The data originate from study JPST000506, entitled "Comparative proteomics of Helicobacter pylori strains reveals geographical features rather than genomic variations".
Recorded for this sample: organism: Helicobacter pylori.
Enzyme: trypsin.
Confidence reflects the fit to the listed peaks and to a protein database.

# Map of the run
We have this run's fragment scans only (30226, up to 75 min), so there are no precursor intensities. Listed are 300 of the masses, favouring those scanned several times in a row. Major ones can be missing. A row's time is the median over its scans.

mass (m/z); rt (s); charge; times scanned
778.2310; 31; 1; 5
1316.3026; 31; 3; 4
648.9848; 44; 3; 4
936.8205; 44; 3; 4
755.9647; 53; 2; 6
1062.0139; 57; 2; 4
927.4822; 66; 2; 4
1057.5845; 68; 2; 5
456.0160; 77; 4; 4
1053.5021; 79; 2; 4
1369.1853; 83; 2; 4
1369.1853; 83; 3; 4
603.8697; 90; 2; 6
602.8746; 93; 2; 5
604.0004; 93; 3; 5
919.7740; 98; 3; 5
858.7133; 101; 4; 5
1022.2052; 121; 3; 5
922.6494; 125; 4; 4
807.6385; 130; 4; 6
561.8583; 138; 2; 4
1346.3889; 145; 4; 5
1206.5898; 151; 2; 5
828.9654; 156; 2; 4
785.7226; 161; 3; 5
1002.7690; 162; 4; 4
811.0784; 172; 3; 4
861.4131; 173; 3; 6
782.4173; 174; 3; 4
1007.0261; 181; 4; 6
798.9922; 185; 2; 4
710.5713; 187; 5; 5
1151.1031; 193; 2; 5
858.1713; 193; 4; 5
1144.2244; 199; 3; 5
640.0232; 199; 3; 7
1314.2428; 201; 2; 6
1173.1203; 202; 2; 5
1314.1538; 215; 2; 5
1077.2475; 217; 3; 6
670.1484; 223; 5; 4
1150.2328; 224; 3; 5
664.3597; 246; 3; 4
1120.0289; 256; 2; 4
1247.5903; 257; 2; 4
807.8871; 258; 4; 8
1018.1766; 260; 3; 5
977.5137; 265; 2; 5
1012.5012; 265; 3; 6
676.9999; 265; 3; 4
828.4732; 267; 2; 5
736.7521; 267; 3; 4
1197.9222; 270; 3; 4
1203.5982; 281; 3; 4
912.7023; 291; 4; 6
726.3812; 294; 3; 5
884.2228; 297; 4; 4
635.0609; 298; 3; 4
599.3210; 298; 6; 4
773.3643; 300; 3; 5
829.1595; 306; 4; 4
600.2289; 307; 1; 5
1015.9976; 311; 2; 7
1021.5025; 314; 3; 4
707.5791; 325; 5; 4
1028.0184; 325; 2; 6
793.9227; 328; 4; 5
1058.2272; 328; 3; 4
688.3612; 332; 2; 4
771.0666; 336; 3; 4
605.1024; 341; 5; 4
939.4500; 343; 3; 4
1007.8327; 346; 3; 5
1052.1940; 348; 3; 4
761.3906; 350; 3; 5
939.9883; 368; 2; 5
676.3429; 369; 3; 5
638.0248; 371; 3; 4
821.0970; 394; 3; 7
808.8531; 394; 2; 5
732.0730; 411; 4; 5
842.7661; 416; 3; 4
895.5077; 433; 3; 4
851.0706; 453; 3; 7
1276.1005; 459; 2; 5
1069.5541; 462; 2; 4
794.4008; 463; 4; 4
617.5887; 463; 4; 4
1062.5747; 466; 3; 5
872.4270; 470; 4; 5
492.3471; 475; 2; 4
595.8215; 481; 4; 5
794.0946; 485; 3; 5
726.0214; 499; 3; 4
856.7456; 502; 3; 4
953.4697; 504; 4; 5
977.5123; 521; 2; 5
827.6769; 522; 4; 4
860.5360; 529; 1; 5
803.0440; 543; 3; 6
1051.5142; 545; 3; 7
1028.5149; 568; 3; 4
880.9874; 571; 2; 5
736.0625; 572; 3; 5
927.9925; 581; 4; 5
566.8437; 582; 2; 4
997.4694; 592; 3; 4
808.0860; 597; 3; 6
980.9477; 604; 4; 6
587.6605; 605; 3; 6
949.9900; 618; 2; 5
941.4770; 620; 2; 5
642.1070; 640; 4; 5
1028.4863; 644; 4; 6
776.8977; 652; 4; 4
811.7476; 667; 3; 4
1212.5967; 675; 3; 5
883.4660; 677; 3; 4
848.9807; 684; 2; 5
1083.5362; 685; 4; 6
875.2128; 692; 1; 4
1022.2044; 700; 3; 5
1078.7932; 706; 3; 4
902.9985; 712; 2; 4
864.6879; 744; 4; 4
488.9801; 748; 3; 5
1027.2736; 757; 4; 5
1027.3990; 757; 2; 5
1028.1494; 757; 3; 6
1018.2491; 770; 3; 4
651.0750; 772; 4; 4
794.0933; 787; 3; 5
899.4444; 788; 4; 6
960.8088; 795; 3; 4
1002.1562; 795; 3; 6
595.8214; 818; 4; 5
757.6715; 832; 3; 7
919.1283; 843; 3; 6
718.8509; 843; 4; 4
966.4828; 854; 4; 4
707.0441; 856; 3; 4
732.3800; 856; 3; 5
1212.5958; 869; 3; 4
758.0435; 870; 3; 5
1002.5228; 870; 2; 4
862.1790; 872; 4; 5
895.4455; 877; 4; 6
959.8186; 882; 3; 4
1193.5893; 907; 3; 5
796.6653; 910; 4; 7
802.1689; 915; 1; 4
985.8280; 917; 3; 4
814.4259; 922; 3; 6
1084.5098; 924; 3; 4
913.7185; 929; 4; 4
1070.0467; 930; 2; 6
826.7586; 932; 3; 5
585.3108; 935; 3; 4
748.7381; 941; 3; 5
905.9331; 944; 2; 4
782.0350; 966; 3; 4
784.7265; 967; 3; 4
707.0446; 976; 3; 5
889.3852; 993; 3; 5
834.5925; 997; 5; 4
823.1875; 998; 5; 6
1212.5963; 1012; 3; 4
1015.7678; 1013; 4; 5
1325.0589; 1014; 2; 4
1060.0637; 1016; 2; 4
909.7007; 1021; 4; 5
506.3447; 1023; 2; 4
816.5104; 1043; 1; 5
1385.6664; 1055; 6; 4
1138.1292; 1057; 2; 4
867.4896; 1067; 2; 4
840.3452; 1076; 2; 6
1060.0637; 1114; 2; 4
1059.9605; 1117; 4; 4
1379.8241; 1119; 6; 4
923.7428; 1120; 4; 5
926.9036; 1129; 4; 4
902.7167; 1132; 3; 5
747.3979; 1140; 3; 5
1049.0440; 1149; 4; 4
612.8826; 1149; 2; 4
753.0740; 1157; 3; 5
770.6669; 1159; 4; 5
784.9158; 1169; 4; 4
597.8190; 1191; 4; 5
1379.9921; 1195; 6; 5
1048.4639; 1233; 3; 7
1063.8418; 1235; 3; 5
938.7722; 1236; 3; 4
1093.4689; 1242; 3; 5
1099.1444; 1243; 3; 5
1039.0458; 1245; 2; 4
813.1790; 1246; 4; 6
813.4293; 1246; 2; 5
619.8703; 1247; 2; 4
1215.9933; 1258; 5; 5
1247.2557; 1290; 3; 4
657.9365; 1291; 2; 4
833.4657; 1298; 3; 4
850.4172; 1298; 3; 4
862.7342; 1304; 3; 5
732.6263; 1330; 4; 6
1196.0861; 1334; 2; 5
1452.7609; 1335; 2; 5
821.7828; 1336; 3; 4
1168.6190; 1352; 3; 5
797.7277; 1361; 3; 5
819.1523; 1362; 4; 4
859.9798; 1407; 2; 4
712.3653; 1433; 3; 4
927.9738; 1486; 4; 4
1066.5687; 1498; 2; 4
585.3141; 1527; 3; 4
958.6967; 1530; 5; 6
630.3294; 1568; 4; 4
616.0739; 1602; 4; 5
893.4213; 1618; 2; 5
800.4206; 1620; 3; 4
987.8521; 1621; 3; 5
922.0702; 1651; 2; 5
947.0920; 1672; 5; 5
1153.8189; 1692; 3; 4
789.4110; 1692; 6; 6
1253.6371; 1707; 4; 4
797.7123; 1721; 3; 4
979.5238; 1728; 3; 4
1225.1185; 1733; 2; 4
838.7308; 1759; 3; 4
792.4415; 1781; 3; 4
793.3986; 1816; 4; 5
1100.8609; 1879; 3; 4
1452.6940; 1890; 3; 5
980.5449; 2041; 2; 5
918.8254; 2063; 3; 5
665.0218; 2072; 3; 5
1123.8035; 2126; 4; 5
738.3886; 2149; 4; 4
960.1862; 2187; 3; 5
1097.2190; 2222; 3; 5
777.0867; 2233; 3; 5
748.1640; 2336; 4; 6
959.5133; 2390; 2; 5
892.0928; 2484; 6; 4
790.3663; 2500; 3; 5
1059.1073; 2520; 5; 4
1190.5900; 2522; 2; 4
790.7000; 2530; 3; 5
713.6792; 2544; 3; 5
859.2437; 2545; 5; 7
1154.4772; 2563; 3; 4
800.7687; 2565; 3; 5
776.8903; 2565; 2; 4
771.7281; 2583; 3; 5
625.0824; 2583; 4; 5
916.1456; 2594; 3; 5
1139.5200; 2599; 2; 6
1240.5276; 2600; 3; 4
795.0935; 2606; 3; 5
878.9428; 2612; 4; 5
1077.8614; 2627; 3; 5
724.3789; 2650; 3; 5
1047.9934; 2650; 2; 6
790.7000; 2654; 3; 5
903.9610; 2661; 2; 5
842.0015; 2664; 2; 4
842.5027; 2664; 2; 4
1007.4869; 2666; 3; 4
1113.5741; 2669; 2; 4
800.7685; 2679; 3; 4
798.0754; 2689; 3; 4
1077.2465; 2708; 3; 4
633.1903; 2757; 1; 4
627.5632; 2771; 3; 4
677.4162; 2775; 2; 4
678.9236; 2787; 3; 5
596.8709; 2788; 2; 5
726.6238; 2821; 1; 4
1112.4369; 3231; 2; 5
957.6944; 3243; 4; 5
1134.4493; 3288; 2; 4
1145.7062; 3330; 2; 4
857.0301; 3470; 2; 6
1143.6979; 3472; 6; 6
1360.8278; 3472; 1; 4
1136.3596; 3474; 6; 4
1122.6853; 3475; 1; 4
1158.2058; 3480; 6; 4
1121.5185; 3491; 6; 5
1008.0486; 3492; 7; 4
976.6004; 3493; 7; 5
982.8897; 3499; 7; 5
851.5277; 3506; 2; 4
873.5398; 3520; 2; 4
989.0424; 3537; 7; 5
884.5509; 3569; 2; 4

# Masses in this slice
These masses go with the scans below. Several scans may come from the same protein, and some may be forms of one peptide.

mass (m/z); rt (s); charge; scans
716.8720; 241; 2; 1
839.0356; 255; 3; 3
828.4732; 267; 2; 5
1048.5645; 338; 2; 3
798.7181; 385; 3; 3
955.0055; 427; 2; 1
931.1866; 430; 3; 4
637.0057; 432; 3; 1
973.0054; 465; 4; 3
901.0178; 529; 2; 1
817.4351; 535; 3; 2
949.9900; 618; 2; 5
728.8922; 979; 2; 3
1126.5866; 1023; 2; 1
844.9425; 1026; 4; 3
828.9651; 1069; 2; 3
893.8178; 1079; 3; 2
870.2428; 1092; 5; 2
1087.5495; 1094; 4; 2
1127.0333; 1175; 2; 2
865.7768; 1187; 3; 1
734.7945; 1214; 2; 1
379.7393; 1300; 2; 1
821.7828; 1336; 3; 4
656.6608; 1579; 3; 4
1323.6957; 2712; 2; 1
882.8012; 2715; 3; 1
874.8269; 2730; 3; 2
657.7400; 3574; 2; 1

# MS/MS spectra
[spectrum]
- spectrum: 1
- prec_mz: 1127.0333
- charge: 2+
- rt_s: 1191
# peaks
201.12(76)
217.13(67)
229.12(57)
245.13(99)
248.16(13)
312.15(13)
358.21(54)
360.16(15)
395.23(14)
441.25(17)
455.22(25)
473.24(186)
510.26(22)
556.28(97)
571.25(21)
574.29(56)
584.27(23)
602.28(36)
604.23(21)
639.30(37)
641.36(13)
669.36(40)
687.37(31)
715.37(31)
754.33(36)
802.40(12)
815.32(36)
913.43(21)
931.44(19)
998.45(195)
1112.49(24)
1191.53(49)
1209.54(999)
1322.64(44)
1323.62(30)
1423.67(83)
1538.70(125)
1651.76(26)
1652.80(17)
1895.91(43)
Assigned peaks: a2 201.12, PF-CO internal 217.13, b2 229.12, PF internal 245.13, y2 248.16, PFL internal 358.21, PFD internal 360.16, y3 395.23, b4 455.22, PFLD internal 473.24, y4 510.26, PNPFD internal 571.25, a5 574.29, b5-H2O 584.27, b5 602.28, PFDED internal 604.23, y5 639.30, a6 687.37, b6 715.37, y6 754.33, b8-H2O 913.43, b8 931.44, y8 998.45, y9 1112.49, y10-H2O 1191.53, y10 1209.54, y11 1322.64, y12 1423.67, y13 1538.70, y16 1895.91
Peptide call: DIEPFLDTIPNPFDEDFTK
Chance of being right: 99%
Other possibilities: -

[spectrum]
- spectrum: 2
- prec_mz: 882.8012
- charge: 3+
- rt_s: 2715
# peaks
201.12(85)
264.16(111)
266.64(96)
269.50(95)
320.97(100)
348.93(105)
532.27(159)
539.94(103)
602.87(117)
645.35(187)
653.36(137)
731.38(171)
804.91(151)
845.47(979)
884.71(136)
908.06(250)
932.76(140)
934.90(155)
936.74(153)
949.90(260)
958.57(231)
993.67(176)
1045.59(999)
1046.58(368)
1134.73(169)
Assigned peaks: LS internal 201.12, y4++ 266.64, y4 532.27, y5 645.35, y7 845.47, y8 958.57, y9 1045.59
Peptide call: EAGLSVSVATDGLSSNISLSLLDELR
Chance of being right: 60%
Other possibilities: -

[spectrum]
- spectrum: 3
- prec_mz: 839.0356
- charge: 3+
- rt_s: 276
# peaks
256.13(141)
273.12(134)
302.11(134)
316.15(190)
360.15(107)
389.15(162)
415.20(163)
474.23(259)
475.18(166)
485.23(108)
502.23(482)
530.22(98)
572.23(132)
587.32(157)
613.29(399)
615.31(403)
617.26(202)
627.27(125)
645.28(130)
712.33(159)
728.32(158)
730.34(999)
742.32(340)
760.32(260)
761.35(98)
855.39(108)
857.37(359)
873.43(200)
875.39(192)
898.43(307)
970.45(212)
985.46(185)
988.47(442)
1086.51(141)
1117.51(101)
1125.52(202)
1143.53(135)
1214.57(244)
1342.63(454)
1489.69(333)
Assigned peaks: a3 316.15, y6-NH3 645.28, b9-H2O 970.45, b9 988.47
Peptide call: VDEDKQTATDITPC[+57.0215]DYSNAENK with an M+1 precursor
Chance of being right: 40%
Other possibilities: NYVDEFINSNATM[+15.9949]RDFMSSEK with an M+1 precursor, probability 10%
The evidence is split between these peptides.

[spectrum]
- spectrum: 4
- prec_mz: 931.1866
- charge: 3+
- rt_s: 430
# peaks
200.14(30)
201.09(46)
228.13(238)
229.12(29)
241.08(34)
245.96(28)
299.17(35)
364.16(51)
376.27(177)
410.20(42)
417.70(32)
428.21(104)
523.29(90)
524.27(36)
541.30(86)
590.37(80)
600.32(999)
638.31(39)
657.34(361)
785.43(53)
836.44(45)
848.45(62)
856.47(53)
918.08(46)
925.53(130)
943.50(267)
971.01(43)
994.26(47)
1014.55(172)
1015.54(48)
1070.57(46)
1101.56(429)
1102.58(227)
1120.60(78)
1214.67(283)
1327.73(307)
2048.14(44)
Assigned peaks: AK internal 200.14, b2 201.09, LN internal 228.13, LD internal 229.12, ALN internal 299.17, y2 364.16, b4-H2O 410.20, b4 428.21, b5-H2O 523.29, b5-NH3 524.27, b5 541.30, y5 657.34, y6 785.43, y7 856.47, y8 943.50, y9 1014.55, y10 1101.56, b11-NH3 1120.60, y11 1214.67, y12 1327.73
Peptide call: EALNIAQNLGLDLVLISASAKPPVC[+57.0215]K[+57.0215]
Chance of being right: 25%
Other possibilities: EALNIAQNLGLDLVLISASAK[+57.0215]PPVC[+57.0215]K, probability 10%
The peaks do not settle the modification site.

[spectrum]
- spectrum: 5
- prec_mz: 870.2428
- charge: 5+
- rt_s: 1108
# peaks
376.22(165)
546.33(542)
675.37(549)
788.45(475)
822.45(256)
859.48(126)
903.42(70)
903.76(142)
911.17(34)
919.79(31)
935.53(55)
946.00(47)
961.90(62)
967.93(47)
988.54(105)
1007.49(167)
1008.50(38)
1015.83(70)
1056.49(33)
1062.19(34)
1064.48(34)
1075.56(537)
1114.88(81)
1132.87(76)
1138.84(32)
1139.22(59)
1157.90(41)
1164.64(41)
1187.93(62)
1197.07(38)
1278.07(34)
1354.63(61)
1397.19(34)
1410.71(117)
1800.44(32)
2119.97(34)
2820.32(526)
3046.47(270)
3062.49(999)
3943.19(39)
Assigned peaks: y3 376.22, y5 546.33, y6 675.37, y7 788.45, b7 822.45, y8 859.48, b8 935.53, b16++ 946.00, y9 988.54, y10 1075.56, b10 1164.64, b20++ 1197.07, b24 2820.32, b26 3062.49
Peptide call: KVGIFNYITQFVNTHQEEEDENALKNPLSEALEGLTQK
Chance of being right: 90%
Other possibilities: -

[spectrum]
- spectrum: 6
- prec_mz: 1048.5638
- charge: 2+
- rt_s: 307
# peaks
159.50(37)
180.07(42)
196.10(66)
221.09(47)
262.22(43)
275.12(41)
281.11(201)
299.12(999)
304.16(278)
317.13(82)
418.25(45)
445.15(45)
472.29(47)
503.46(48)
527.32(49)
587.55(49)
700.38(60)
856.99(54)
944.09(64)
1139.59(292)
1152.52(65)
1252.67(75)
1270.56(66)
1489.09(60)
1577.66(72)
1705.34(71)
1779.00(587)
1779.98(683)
Assigned peaks: no ion series assigned
Peptide call: not identified

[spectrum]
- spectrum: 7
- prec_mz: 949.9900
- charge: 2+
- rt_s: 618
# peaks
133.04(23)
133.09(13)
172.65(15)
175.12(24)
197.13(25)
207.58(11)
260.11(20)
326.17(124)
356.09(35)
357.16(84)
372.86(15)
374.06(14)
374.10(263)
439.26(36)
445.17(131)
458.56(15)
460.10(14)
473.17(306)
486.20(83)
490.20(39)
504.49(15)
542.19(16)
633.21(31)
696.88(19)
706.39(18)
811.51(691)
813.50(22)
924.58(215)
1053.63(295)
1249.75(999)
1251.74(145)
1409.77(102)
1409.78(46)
Assigned peaks: a1 133.04, y1 175.12, PV internal 197.13, VC[+57.0215] internal 260.11, PVE internal 326.17, VC[+57.0215]P internal 357.16, PVEI internal 439.26, EVC[+57.0215]P internal 486.20, b4 490.20, y12-NH3++ 696.88, y7 811.51, y8 924.58, y9 1053.63, y11 1249.75, y12 1409.78
Peptide call: C[+57.0215]TEVC[+57.0215]PVEIPLAELIR
Chance of being right: 90%
Other possibilities: -

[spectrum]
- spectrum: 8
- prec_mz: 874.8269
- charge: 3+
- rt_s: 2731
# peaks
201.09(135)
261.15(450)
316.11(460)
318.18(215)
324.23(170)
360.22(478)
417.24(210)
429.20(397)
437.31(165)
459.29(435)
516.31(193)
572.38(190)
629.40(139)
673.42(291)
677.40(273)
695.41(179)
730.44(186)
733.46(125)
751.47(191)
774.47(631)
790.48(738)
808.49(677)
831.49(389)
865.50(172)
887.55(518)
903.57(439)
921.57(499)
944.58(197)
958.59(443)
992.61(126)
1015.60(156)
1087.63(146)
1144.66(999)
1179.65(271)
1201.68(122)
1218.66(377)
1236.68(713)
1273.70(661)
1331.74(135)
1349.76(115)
Assigned peaks: AE internal 201.09, y2 261.15, AED internal 316.11, PLL internal 324.23, y3 360.22, IAED internal 429.20, PLLI internal 437.31, y4 459.29, y5 572.38, y6 673.42, b6-H2O 677.40, b6 695.41, y7 774.47, b7-H2O 790.48, b7 808.49, y8 887.55, b8-H2O 903.57, b8 921.57, y9 958.59, b9 992.61, y10 1087.63, y11 1144.66, b11-H2O 1218.66, b11 1236.68, y12 1273.70, b12 1349.76
Peptide call: EGK[+57.0215]PLLIIAEDIEGEALTTLVVNK
Chance of being right: 40%
Other possibilities: E[+57.0215]GKPLLIIAEDIEGEALTTLVVNK, probability 30%
The peaks do not settle the modification site.

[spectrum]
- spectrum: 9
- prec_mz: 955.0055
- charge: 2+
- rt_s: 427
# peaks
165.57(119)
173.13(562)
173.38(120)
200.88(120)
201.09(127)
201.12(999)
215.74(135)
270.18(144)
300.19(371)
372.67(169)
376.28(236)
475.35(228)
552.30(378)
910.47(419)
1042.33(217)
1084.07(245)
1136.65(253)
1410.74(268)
Assigned peaks: a2 173.13, AE internal 201.09, b2 201.12, b3 300.19, y4 552.30, y7 910.47, y9 1136.65
Peptide call: SIVAESGELIMQVLYEK
Chance of being right: 90%
Other possibilities: -

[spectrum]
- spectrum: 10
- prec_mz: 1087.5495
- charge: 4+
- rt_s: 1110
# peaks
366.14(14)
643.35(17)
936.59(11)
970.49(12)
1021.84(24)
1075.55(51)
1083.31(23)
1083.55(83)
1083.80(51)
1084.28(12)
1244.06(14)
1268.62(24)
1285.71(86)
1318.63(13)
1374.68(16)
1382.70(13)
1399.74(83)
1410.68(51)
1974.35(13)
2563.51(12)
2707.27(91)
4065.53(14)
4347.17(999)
Assigned peaks: y12++ 643.35, y10 1075.55, precursor-NH3++++ 1083.31, y12 1285.71, b22++ 1318.63, y13-NH3 1382.70, y13 1399.74, b24++ 1410.68, b23 2707.27, precursor 4347.17
Peptide call: KVGIFNYITQFVNTHQEEEDENALKNPLSEALEGLTQK
Chance of being right: 60%
Other possibilities: -

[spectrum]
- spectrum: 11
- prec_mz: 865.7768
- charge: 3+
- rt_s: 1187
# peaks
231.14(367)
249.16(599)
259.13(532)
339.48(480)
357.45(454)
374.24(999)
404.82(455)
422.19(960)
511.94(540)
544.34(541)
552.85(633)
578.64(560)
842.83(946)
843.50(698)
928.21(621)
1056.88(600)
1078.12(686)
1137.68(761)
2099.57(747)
Assigned peaks: a2 249.16, y3 374.24, y5 544.34, y8 843.50
Peptide call: YLYEILQNLENNNMADLGINIK
Chance of being right: 60%
Other possibilities: -

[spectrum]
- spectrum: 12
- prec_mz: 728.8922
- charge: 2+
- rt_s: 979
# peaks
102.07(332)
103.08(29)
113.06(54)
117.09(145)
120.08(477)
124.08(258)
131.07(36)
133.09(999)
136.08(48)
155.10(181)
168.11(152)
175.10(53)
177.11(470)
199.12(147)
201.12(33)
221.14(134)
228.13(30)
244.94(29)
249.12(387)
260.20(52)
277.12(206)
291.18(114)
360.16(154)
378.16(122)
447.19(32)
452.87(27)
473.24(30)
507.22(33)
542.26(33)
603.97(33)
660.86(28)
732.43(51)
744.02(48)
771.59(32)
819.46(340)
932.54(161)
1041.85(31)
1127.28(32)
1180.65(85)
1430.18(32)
Assigned peaks: immonium F 120.08, a2 249.12, y2 260.20, b2 277.12, b3-H2O 360.16, b3 378.16, SIMD internal 447.19, IMDI internal 473.24, b4-H2O 507.22, y6 732.43, y7 819.46, y8 932.54, y10 1180.65
Peptide call: FETFISIMDILK
Chance of being right: 99%
Other possibilities: -

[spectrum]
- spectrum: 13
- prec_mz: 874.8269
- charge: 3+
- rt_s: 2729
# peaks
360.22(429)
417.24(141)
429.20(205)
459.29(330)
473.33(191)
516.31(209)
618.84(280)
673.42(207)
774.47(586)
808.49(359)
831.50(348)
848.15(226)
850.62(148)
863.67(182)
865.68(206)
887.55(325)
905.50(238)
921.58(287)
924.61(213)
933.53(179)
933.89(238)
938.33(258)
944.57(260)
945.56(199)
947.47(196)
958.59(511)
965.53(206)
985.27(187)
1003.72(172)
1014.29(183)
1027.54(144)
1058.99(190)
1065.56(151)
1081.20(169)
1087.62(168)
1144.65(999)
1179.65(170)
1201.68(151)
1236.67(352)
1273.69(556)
Assigned peaks: y3 360.22, IAED internal 429.20, y4 459.29, b11++ 618.84, y6 673.42, y7 774.47, b7 808.49, y8 887.55, b8 921.58, y9 958.59, y10 1087.62, y11 1144.65, b11 1236.67, y12 1273.69
Peptide call: EGK[+57.0215]PLLIIAEDIEGEALTTLVVNK
Chance of being right: 40%
Other possibilities: E[+57.0215]GKPLLIIAEDIEGEALTTLVVNK, probability 25%; [+57.0215]-EGKPLLIIAEDIEGEALTTLVVNK, probability 5%
The peaks do not settle the modification site.

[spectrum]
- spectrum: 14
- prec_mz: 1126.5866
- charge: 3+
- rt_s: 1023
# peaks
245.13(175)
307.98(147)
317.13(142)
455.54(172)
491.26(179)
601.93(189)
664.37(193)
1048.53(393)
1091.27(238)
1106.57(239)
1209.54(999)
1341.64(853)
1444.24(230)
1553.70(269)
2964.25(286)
Assigned peaks: b2 245.13, b4 491.26, y9 1048.53
Peptide call: FPFVETAENEDLNAIVANILKPSGDFEIRK with an M+1 precursor
Chance of being right: 45%
Other possibilities: FPFVETAENEDLNAIVAN[+0.9840]ILKPSGDFEIRK, probability 5%; FPFVETAENEDLN[+0.9840]AIVANILKPSGDFEIRK, probability 5%; FPFVETAEN[+0.9840]EDLNAIVANILKPSGDFEIRK, probability 5%
The extra dalton could be deamidation or an isotope peak.

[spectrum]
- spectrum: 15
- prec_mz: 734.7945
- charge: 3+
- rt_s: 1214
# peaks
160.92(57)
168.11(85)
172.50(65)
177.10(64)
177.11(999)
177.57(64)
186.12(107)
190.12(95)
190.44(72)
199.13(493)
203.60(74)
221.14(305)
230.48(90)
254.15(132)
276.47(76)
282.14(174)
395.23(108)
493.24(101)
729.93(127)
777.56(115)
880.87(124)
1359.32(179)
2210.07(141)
Assigned peaks: no ion series assigned
Peptide call: no confident match

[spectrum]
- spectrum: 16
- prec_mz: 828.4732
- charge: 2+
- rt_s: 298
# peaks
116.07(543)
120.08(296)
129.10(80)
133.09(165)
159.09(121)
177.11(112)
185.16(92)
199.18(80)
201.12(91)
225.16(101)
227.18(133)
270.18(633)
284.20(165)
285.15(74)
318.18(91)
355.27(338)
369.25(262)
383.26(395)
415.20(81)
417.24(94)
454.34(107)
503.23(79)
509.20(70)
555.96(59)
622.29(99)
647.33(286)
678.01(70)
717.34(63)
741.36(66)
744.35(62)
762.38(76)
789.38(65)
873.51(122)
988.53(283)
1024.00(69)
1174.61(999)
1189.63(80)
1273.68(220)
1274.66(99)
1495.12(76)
Assigned peaks: a2 129.10, immonium W 159.09, IL-CO internal 199.18, IL internal 227.18, b3 270.18, GIL internal 284.20, y3 318.18, a4 355.27, b4 383.26, y4 417.24, y6 647.33, y8 873.51, y9 988.53, y10 1174.61, y11 1273.68
Peptide call: VGILVWDLITEVNGK
Chance of being right: 99%
Other possibilities: -

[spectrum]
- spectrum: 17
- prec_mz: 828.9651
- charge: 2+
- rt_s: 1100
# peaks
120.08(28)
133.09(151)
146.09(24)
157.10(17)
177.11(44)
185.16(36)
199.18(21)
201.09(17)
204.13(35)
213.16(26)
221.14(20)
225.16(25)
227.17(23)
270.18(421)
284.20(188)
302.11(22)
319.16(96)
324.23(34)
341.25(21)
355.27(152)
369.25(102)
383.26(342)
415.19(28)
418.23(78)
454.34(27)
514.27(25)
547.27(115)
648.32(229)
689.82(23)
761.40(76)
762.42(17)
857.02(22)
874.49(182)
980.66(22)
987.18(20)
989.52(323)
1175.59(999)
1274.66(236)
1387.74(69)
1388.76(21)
Compared with scan 16, this peptide measures about 0.98 Da heavier. Shared peaks include scan 16's b3 and b4. Shifted by that mass: that scan's y3 to 319.16, y4 to 418.23, y6 to 648.32, y8 to 874.49, y9 to 989.52.
Assigned peaks: b2 157.10, LV-CO internal 185.16, IL-CO internal 199.18, y2 204.13, LV internal 213.16, IL internal 227.17, b3 270.18, GIL internal 284.20, WD internal 302.11, y3 319.16, a4 355.27, b4 383.26, y4 418.23, LVWD internal 514.27, y5 547.27, y6 648.32, y7 761.40, y8 874.49, y9 989.52, y10 1175.59, y11 1274.66, y12 1387.74
Peptide call: VGILVWDLITEVN[+0.9840]GK
Chance of being right: 99%
Other possibilities: -

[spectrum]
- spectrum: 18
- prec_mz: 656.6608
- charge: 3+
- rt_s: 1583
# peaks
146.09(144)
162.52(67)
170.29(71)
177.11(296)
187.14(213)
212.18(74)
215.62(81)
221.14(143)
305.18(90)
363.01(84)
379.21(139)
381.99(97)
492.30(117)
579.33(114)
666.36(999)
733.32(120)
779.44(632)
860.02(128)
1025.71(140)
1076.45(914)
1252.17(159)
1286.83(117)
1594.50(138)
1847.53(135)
Assigned peaks: y3 379.21, y4 492.30, y5 579.33, y6 666.36, b7 733.32, y7 779.44, b10 1076.45
Peptide call: SRSASEDLDDILSSIFGR
Chance of being right: 90%
Other possibilities: -

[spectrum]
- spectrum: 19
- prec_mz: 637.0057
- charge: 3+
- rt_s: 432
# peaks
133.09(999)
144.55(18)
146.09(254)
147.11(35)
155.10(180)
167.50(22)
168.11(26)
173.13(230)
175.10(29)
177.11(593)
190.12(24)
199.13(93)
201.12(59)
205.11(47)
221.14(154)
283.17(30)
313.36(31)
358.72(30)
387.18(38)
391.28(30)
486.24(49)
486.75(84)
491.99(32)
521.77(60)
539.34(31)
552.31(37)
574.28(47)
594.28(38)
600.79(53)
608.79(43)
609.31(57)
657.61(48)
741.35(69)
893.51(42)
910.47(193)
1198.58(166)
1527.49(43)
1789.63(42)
Same neutral mass as scan 9, at another charge and at about the same time. The peaks in common include scan 9's b2, y4 and y7.
Assigned peaks: y1 147.11, a2 173.13, b2 201.12, y4 552.31, y7 910.47
Peptide call: SIVAESGELIMQVLYEK
Chance of being right: 90%
Other possibilities: -

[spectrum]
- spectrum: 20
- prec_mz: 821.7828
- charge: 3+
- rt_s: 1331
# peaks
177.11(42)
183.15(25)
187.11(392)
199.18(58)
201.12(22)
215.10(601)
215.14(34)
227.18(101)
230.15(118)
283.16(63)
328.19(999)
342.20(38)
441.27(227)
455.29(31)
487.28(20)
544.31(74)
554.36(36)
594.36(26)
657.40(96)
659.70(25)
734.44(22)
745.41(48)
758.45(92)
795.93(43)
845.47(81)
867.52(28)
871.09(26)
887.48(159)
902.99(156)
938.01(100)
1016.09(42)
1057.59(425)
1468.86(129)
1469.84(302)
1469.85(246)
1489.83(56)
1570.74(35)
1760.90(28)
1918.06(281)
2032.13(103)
Assigned peaks: no ion series assigned
Peptide call: not identified

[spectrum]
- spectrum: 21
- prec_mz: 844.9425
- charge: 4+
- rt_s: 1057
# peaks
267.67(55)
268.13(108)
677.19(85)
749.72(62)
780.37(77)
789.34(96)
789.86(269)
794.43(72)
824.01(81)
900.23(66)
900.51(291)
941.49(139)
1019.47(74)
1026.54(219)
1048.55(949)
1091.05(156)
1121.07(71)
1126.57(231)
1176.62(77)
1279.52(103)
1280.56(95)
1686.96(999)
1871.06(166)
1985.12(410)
Assigned peaks: y14++ 794.43, y16++ 900.51, y9 1048.55, y10 1176.62, b11 1279.52, y15 1686.96, y17 1871.06, y18 1985.12
Peptide call: FPFVETAENEDLNAIVANILKPSGDFEIRK
Chance of being right: 60%
Other possibilities: -

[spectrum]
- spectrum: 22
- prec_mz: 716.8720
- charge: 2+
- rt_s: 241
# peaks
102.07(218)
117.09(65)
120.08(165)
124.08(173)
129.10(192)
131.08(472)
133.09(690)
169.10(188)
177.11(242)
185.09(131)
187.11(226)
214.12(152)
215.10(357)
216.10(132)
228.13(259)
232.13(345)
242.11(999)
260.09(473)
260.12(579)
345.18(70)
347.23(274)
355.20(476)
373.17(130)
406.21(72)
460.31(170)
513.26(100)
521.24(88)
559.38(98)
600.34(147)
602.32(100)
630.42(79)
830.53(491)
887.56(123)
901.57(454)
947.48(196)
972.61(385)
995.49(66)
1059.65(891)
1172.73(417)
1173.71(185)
Assigned peaks: y1-H2O 129.10, b3 260.09, a4 345.18, b4 373.17, y3 406.21, y4 521.24, y8 947.48
Peptide call: SGDLIDVVLDM[+57.0215]AK
Chance of being right: 35%
Other possibilities: -

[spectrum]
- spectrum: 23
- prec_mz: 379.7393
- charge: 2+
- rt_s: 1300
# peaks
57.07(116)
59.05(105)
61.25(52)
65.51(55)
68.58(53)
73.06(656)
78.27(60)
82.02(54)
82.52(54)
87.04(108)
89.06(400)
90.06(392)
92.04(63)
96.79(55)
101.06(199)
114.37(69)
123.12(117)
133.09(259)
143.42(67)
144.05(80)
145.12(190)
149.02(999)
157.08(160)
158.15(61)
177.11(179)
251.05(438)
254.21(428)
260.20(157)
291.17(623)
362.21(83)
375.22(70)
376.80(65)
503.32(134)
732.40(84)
Assigned peaks: no ion series assigned
Peptide call: unknown

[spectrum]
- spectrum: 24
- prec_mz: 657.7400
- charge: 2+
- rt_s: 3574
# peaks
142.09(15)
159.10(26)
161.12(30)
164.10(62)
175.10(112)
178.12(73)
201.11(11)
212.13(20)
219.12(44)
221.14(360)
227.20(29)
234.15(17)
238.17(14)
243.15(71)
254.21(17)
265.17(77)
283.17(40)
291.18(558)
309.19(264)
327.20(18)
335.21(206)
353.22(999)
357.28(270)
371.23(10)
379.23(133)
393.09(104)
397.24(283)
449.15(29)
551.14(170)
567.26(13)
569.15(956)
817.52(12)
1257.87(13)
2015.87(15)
Assigned peaks: no ion series assigned
Peptide call: unassigned

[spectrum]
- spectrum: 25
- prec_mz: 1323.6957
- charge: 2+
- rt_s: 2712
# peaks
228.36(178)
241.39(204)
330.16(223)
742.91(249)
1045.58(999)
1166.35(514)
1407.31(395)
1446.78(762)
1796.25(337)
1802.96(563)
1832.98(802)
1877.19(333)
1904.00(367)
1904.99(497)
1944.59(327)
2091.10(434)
Assigned peaks: y9 1045.58, y13 1446.78, y17 1832.98, y18 1904.00
Peptide call: EAGLSVSVATDGLSSNISLSLLDELR
Chance of being right: 60%
Other possibilities: -

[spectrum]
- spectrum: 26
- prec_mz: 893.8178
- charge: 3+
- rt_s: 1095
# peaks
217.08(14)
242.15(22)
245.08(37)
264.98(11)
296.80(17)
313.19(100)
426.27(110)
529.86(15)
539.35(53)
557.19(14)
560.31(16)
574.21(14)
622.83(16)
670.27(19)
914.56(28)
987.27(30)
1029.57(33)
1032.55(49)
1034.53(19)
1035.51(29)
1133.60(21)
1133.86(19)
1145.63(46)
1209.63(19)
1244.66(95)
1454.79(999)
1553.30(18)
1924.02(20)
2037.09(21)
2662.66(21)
Assigned peaks: a2 217.08, IQ internal 242.15, b2 245.08, IQA internal 313.19, LIQA internal 426.27, y4 560.31, b5 574.21, y10++ 622.83, b6-NH3 670.27, y8 1029.57, y10 1244.66, y12 1454.79
Peptide call: DENNTLIQALIPISQDLQIHIYK
Chance of being right: 90%
Other possibilities: -

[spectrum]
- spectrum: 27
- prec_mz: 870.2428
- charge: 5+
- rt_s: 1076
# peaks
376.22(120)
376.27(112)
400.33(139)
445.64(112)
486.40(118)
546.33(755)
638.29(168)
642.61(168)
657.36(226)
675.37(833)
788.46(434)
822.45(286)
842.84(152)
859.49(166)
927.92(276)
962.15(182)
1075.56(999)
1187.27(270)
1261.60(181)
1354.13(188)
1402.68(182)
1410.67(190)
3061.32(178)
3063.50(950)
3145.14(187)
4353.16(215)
The same precursor as scan 5. Shared peaks include scan 5's b7, y3, y5, y6, y7, y8 and y10.
Assigned peaks: y3 376.22, y5 546.33, y6-H2O 657.36, y6 675.37, y7 788.46, b7 822.45, y8 859.49, y10 1075.56, b31+++ 1187.27, b21++ 1261.60, b23++ 1354.13, b24++ 1410.67
Peptide call: KVGIFNYITQFVNTHQEEEDENALKNPLSEALEGLTQK
Chance of being right: 90%
Other possibilities: -

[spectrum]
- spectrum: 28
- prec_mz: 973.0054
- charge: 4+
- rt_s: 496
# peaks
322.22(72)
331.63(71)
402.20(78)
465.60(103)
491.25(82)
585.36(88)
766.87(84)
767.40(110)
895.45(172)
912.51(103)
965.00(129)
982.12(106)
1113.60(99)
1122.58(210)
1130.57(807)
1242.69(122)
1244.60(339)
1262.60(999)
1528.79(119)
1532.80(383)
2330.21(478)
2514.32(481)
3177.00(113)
Assigned peaks: LSSN internal 402.20, y18++ 965.00, y10 1130.57, y11 1244.60, b12 1262.60, y29-H2O++ 1528.79, y22 2330.21, y24 2514.32
Peptide call: LLSNTQSAFDQGIALSSNIISAVNSLNPSNNSQEVKK
Chance of being right: 60%
Other possibilities: -

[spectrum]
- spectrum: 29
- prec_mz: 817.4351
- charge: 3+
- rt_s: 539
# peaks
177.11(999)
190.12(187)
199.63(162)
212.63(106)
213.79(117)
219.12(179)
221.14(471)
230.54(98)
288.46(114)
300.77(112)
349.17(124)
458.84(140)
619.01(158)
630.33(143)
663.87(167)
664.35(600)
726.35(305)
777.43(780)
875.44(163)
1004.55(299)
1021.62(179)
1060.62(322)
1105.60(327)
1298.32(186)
Assigned peaks: y3 349.17, y6 664.35, y7 777.43, y9 1004.55, y10 1105.60
Peptide call: SLKN[+0.9840]TTQSLEEITNIITTIDSK
Chance of being right: 45%
Other possibilities: SLKNTTQ[+0.9840]SLEEITNIITTIDSK, probability 15%

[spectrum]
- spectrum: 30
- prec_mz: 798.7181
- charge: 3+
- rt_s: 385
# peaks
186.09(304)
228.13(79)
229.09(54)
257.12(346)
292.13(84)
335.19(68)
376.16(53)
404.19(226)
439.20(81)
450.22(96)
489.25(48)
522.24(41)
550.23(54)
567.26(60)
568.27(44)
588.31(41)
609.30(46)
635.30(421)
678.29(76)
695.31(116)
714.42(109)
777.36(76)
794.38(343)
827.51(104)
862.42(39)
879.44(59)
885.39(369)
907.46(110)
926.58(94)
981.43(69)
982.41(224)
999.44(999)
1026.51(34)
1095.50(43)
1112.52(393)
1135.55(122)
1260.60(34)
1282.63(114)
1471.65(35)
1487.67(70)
Assigned peaks: b2 186.09, QV internal 228.13, NN internal 229.09, b3 257.12, YQ internal 292.13, y3 335.19, NNF internal 376.16, b4 404.19, FYQ internal 439.20, y4 450.22, INNF internal 489.25, b5 567.26, y6 635.30, b6-NH3 678.29, b6 695.31, b7-NH3 777.36, b7 794.38, y8 885.39, b8 907.46, y9-H2O 981.43, y9-NH3 982.41, y9 999.44, y10-NH3 1095.50, y10 1112.52, b10 1135.55, b11 1282.63, y13 1487.67
Peptide call: [+57.0215]-GAAFYQVINNFINSYGQDTSK
Chance of being right: 60%
Other possibilities: -

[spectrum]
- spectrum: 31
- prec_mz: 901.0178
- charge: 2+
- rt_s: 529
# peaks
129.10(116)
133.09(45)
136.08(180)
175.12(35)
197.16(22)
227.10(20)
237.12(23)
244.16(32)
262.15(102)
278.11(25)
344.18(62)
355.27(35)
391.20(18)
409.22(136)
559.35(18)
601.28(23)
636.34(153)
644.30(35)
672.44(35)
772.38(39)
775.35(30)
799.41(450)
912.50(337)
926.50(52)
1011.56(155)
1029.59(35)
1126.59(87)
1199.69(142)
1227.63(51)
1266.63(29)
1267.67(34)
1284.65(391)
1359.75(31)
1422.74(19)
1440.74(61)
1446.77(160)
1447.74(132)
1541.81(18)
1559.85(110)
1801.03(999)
Assigned peaks: y1 175.12, y2 262.15, b3 355.27, y5 559.35, y6 672.44, y9 1029.59, y11 1199.69, y12 1359.75, y13 1446.77, y14-H2O 1541.81, y14 1559.85, precursor 1801.03
Peptide call: KLISC[+57.0215]GIDELLALISR
Chance of being right: 99%
Other possibilities: -

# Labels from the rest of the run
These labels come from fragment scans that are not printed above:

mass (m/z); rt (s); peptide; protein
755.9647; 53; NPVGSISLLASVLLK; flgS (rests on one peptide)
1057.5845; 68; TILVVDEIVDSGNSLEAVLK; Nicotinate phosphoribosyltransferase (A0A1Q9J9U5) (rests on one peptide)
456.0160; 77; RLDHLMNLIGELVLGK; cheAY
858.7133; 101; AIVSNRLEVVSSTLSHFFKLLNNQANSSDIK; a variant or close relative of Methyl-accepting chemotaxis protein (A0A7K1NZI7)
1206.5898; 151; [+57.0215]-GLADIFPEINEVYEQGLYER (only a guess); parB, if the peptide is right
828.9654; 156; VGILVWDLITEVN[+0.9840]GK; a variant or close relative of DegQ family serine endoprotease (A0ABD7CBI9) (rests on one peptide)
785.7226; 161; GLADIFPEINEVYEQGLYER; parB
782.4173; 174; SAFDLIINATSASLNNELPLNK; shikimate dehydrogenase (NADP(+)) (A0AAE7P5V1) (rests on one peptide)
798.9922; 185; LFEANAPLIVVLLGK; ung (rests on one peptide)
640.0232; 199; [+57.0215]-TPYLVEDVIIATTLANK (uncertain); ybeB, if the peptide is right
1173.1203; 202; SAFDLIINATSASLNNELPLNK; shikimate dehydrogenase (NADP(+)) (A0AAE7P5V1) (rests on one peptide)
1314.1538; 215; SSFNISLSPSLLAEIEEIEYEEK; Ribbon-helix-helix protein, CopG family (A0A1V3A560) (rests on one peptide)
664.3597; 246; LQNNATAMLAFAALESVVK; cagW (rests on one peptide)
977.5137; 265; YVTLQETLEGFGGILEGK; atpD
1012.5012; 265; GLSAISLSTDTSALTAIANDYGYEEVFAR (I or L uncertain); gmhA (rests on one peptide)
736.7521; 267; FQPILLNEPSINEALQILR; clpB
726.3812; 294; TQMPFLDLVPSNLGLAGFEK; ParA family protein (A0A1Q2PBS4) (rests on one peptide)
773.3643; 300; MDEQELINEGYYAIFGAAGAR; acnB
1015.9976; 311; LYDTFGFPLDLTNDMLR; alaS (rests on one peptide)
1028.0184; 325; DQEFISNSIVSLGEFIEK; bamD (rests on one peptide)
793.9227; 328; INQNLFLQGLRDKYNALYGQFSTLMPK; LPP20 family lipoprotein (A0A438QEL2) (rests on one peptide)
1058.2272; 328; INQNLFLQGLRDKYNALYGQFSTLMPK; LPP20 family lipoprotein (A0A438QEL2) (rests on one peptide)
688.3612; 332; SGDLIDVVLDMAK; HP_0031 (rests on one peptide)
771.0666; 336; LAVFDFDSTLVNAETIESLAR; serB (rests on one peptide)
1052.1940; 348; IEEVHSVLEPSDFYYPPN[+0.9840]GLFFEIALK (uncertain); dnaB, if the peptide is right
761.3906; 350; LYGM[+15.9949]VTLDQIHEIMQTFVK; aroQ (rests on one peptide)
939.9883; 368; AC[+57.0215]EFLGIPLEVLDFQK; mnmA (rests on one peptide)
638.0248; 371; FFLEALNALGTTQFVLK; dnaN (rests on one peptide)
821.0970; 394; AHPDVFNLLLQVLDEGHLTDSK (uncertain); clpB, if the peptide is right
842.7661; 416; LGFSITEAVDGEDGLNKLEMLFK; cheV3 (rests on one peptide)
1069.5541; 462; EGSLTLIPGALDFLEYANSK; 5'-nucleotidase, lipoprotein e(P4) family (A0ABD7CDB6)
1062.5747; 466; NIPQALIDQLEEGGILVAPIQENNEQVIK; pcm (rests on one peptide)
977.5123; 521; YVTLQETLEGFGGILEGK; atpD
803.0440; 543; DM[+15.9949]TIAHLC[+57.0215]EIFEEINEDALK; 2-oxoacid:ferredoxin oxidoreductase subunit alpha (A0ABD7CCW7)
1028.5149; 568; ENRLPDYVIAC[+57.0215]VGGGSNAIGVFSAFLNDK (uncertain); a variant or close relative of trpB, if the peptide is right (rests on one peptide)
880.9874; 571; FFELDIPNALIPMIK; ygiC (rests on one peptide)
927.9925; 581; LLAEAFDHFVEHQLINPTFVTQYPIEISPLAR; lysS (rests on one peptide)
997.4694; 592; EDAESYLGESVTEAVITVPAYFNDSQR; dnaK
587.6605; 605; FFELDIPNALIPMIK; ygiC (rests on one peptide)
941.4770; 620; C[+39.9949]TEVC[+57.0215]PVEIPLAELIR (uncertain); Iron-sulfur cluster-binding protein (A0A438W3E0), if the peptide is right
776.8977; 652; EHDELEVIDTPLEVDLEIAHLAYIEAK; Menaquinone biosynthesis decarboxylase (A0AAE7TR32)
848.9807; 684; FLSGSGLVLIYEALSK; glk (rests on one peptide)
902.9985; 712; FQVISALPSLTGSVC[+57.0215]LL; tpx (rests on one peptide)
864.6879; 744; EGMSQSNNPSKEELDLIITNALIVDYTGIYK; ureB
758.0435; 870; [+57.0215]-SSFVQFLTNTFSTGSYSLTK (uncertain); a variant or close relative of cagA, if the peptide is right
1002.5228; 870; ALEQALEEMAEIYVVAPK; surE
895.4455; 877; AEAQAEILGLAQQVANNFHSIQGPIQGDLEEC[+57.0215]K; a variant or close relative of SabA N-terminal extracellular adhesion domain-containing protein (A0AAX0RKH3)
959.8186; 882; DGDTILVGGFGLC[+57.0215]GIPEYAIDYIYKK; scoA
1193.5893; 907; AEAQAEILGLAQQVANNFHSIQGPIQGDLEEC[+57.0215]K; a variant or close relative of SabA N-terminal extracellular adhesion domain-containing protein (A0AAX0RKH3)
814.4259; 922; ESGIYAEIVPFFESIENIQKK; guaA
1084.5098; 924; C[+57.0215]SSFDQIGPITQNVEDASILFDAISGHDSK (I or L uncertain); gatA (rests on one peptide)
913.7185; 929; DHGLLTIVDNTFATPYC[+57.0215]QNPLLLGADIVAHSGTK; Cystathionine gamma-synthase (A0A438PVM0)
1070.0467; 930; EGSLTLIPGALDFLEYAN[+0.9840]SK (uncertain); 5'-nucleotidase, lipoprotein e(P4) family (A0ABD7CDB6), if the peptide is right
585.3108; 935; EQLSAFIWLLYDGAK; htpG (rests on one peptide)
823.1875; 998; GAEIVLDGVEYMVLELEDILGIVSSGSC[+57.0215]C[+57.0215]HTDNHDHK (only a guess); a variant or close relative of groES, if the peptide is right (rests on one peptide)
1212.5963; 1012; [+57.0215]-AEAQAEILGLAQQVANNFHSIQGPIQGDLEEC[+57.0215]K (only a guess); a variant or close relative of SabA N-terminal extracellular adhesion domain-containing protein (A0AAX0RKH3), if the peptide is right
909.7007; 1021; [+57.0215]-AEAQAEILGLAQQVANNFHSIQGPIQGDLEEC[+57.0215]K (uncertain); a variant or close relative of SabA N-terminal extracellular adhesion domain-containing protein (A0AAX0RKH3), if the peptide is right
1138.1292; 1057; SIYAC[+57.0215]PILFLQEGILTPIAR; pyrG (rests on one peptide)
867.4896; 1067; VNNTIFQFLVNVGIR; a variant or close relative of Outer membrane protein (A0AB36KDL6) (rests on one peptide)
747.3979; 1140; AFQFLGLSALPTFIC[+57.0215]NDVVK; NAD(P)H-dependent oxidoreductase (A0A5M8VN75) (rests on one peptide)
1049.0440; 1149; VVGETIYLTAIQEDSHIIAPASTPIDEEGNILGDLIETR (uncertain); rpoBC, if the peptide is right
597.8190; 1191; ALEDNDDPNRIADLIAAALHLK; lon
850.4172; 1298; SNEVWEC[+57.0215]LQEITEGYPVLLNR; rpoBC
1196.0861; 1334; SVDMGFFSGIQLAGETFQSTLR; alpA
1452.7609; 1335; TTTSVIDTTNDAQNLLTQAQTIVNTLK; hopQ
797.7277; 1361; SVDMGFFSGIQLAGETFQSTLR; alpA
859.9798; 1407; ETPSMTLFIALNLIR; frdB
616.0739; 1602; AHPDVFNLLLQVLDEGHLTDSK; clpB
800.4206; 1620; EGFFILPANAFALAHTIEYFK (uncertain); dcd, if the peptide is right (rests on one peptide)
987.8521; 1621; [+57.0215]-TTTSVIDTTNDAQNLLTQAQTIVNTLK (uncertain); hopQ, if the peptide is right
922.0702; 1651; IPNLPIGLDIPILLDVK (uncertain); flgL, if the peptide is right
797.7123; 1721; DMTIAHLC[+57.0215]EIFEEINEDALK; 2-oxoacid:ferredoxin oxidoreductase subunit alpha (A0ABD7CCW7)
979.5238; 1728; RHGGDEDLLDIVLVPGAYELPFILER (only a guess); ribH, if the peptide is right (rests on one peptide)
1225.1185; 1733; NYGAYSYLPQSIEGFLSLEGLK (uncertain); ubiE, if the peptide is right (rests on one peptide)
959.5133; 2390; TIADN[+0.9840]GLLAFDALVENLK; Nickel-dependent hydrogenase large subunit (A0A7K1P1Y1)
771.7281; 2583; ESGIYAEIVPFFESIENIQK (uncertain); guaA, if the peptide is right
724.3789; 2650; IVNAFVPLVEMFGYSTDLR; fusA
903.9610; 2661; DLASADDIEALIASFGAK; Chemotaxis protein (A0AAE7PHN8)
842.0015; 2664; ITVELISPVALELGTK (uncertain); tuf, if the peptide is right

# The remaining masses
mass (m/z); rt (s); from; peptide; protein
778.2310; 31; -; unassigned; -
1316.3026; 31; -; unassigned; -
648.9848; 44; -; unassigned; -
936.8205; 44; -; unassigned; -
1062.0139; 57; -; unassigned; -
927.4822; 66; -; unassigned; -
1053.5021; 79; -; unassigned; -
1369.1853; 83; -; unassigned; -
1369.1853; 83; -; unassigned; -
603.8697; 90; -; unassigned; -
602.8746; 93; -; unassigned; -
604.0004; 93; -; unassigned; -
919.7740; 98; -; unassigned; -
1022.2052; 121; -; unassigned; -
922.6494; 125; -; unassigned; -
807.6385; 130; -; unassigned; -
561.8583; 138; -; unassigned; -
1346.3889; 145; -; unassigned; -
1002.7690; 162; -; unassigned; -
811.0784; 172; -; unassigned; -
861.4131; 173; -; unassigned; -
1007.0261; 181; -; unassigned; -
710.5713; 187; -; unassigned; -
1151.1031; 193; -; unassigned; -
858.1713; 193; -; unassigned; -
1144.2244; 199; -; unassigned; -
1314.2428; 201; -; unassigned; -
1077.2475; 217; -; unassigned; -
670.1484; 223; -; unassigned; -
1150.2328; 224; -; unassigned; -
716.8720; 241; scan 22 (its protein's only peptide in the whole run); SGDLIDVVLDM[+57.0215]AK (only a guess); HP_0031, if the peptide is right (rests on one peptide)
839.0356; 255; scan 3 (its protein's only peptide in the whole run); VDEDKQTATDITPC[+57.0215]DYSNAENK with an M+1 precursor (only a guess); Competence protein (A0ABD7CE19), if the peptide is right (rests on one peptide)
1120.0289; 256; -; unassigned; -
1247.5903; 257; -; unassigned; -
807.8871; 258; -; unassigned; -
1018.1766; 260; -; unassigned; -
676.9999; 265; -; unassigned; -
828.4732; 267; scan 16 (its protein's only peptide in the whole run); VGILVWDLITEVNGK; a variant or close relative of DegQ family serine endoprotease (A0ABD7CBI9) (rests on one peptide)
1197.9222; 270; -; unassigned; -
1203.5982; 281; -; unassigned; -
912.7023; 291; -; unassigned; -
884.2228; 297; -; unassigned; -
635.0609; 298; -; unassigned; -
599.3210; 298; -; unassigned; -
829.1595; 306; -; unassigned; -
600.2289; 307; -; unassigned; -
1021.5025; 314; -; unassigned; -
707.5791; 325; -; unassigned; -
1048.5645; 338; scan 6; unassigned; -
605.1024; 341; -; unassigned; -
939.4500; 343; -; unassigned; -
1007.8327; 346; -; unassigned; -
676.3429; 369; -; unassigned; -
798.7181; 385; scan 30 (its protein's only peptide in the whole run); [+57.0215]-GAAFYQVINNFINSYGQDTSK (uncertain); Heme transporter BhuA (A0AAD1DAA1), if the peptide is right (rests on one peptide)
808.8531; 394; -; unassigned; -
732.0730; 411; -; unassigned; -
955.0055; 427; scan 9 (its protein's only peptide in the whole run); SIVAESGELIMQVLYEK; a variant or close relative of lysA (rests on one peptide)
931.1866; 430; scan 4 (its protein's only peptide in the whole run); EALNIAQNLGLDLVLISASAKPPVC[+57.0215]K[+57.0215] (only a guess); infC, if the peptide is right (rests on one peptide)
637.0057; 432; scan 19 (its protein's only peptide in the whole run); SIVAESGELIMQVLYEK; a variant or close relative of lysA (rests on one peptide)
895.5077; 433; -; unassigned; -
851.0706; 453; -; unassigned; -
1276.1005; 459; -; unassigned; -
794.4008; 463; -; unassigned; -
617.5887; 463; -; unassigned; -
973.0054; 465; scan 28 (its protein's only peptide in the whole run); LLSNTQSAFDQGIALSSNIISAVNSLNPSNNSQEVKK (uncertain); Outer membrane protein (A0A2T6VAB4), if the peptide is right (rests on one peptide)
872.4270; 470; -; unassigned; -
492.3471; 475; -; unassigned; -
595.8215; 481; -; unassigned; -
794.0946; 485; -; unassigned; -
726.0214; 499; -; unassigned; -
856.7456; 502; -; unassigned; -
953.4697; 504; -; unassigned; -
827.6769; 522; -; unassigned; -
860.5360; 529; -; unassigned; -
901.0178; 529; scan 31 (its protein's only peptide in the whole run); KLISC[+57.0215]GIDELLALISR; HP_0117 (rests on one peptide)
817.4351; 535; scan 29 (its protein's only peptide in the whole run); SLKN[+0.9840]TTQSLEEITNIITTIDSK (only a guess); tlpC, if the peptide is right (rests on one peptide)
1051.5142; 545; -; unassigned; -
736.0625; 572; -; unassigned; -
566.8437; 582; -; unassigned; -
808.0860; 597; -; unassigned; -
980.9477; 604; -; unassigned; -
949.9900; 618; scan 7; C[+57.0215]TEVC[+57.0215]PVEIPLAELIR; Iron-sulfur cluster-binding protein (A0A438W3E0)
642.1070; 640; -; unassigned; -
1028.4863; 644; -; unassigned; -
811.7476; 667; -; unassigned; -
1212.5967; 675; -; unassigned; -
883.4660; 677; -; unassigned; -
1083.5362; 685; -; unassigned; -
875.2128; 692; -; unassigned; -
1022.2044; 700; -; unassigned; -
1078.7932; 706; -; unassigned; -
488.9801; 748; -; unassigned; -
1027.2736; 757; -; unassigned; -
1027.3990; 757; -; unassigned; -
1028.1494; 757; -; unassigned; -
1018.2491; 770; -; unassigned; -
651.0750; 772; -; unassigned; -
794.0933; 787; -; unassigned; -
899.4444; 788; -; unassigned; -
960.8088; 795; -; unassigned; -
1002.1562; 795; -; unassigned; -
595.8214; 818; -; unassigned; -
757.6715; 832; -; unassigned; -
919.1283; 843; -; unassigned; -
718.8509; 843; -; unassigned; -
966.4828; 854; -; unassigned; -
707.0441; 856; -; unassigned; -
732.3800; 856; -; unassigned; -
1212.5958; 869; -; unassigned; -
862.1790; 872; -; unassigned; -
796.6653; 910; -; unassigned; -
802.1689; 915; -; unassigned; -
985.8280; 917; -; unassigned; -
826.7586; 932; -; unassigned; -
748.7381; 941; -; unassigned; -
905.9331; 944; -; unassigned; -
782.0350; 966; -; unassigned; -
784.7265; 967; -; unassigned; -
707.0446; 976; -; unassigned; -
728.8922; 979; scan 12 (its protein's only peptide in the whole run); FETFISIMDILK; exbD (rests on one peptide)
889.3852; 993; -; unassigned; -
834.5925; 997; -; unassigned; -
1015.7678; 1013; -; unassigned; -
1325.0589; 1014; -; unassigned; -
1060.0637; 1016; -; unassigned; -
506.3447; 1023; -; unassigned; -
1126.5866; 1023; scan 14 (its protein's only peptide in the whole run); FPFVETAENEDLNAIVANILKPSGDFEIRK with an M+1 precursor (only a guess); secF, if the peptide is right (rests on one peptide)
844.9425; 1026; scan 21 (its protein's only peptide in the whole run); FPFVETAENEDLNAIVANILKPSGDFEIRK (uncertain); secF, if the peptide is right (rests on one peptide)
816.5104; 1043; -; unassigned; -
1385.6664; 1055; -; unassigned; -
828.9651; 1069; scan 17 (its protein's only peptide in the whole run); VGILVWDLITEVN[+0.9840]GK; a variant or close relative of DegQ family serine endoprotease (A0ABD7CBI9) (rests on one peptide)
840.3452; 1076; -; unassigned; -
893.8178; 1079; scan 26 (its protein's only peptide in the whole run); DENNTLIQALIPISQDLQIHIYK; a variant or close relative of Metalloendopeptidase like protein (A0A377IRH3) (rests on one peptide)
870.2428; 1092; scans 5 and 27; KVGIFNYITQFVNTHQEEEDENALKNPLSEALEGLTQK; a variant or close relative of L-glutamate gamma-semialdehyde dehydrogenase (A0A6F8ESG6)
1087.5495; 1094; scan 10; KVGIFNYITQFVNTHQEEEDENALKNPLSEALEGLTQK (uncertain); a variant or close relative of L-glutamate gamma-semialdehyde dehydrogenase (A0A6F8ESG6), if the peptide is right
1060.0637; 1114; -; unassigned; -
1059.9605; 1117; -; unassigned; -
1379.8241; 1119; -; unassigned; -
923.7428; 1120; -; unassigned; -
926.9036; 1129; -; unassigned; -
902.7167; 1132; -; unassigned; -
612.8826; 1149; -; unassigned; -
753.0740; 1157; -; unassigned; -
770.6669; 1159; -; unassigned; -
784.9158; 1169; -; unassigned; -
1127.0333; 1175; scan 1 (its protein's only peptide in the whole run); DIEPFLDTIPNPFDEDFTK; Glycosyltransferase family 8 protein (A0A7K1P199) (rests on one peptide)
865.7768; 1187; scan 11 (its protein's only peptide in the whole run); YLYEILQNLENNNMADLGINIK (uncertain); Restriction endonuclease (A0AAX0RIE1), if the peptide is right (rests on one peptide)
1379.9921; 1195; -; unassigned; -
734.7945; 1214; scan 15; unassigned; -
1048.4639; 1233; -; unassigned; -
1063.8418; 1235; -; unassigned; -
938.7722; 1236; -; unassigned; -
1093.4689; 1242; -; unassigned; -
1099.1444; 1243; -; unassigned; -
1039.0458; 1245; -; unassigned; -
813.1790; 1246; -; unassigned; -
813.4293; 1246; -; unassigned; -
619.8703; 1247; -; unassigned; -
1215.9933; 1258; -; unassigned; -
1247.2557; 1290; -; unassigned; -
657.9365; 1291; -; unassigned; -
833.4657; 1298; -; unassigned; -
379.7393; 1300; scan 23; unassigned; -
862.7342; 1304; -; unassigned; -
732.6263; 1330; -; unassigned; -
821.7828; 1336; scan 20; unassigned; -
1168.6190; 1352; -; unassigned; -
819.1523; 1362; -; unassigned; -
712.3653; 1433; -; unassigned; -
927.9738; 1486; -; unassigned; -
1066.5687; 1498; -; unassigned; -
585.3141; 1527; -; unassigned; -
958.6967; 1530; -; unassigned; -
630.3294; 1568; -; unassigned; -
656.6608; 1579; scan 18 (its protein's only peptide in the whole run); SRSASEDLDDILSSIFGR; DnaJ domain-containing protein (A0ABD7CBY8) (rests on one peptide)
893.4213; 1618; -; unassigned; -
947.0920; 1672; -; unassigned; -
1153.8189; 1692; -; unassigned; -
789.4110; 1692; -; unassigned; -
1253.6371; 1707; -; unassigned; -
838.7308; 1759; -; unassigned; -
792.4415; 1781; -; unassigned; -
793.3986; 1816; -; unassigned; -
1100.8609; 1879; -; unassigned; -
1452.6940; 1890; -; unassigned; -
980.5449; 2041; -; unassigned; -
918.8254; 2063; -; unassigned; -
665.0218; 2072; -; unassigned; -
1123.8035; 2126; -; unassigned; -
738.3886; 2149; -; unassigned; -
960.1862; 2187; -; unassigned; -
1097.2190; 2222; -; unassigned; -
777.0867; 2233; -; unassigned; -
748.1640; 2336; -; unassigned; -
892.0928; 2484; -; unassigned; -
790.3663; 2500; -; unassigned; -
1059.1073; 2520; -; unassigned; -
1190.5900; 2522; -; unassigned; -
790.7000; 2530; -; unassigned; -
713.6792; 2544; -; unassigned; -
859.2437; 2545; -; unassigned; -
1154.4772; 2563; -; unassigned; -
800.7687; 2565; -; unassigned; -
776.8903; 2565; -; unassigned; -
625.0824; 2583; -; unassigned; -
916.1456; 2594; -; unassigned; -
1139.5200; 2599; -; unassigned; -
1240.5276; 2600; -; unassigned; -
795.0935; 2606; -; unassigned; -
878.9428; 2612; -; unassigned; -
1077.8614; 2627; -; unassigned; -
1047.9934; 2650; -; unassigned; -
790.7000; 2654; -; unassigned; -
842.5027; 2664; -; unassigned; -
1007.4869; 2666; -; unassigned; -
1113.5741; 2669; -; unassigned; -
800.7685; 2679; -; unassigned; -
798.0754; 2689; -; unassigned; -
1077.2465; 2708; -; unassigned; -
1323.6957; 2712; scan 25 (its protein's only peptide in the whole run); EAGLSVSVATDGLSSNISLSLLDELR (uncertain); Metal-dependent hydrolase (A0A7K1NYB4), if the peptide is right (rests on one peptide)
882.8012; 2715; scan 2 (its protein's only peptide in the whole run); EAGLSVSVATDGLSSNISLSLLDELR (uncertain); Metal-dependent hydrolase (A0A7K1NYB4), if the peptide is right (rests on one peptide)
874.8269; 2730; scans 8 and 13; EGK[+57.0215]PLLIIAEDIEGEALTTLVVNK (only a guess); groEL, if the peptide is right
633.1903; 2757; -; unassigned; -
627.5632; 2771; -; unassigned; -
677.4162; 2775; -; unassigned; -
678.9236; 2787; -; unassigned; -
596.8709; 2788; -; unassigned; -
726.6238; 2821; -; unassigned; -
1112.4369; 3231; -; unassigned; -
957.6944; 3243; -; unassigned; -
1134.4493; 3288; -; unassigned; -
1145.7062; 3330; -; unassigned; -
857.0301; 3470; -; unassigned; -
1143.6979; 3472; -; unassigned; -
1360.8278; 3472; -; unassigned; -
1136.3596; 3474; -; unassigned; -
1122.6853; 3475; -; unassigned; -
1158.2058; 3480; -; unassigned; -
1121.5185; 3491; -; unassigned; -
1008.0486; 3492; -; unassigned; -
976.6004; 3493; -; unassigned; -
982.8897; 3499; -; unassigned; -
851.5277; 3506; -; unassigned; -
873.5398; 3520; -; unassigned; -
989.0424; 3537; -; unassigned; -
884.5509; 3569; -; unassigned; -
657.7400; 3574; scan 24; unassigned; -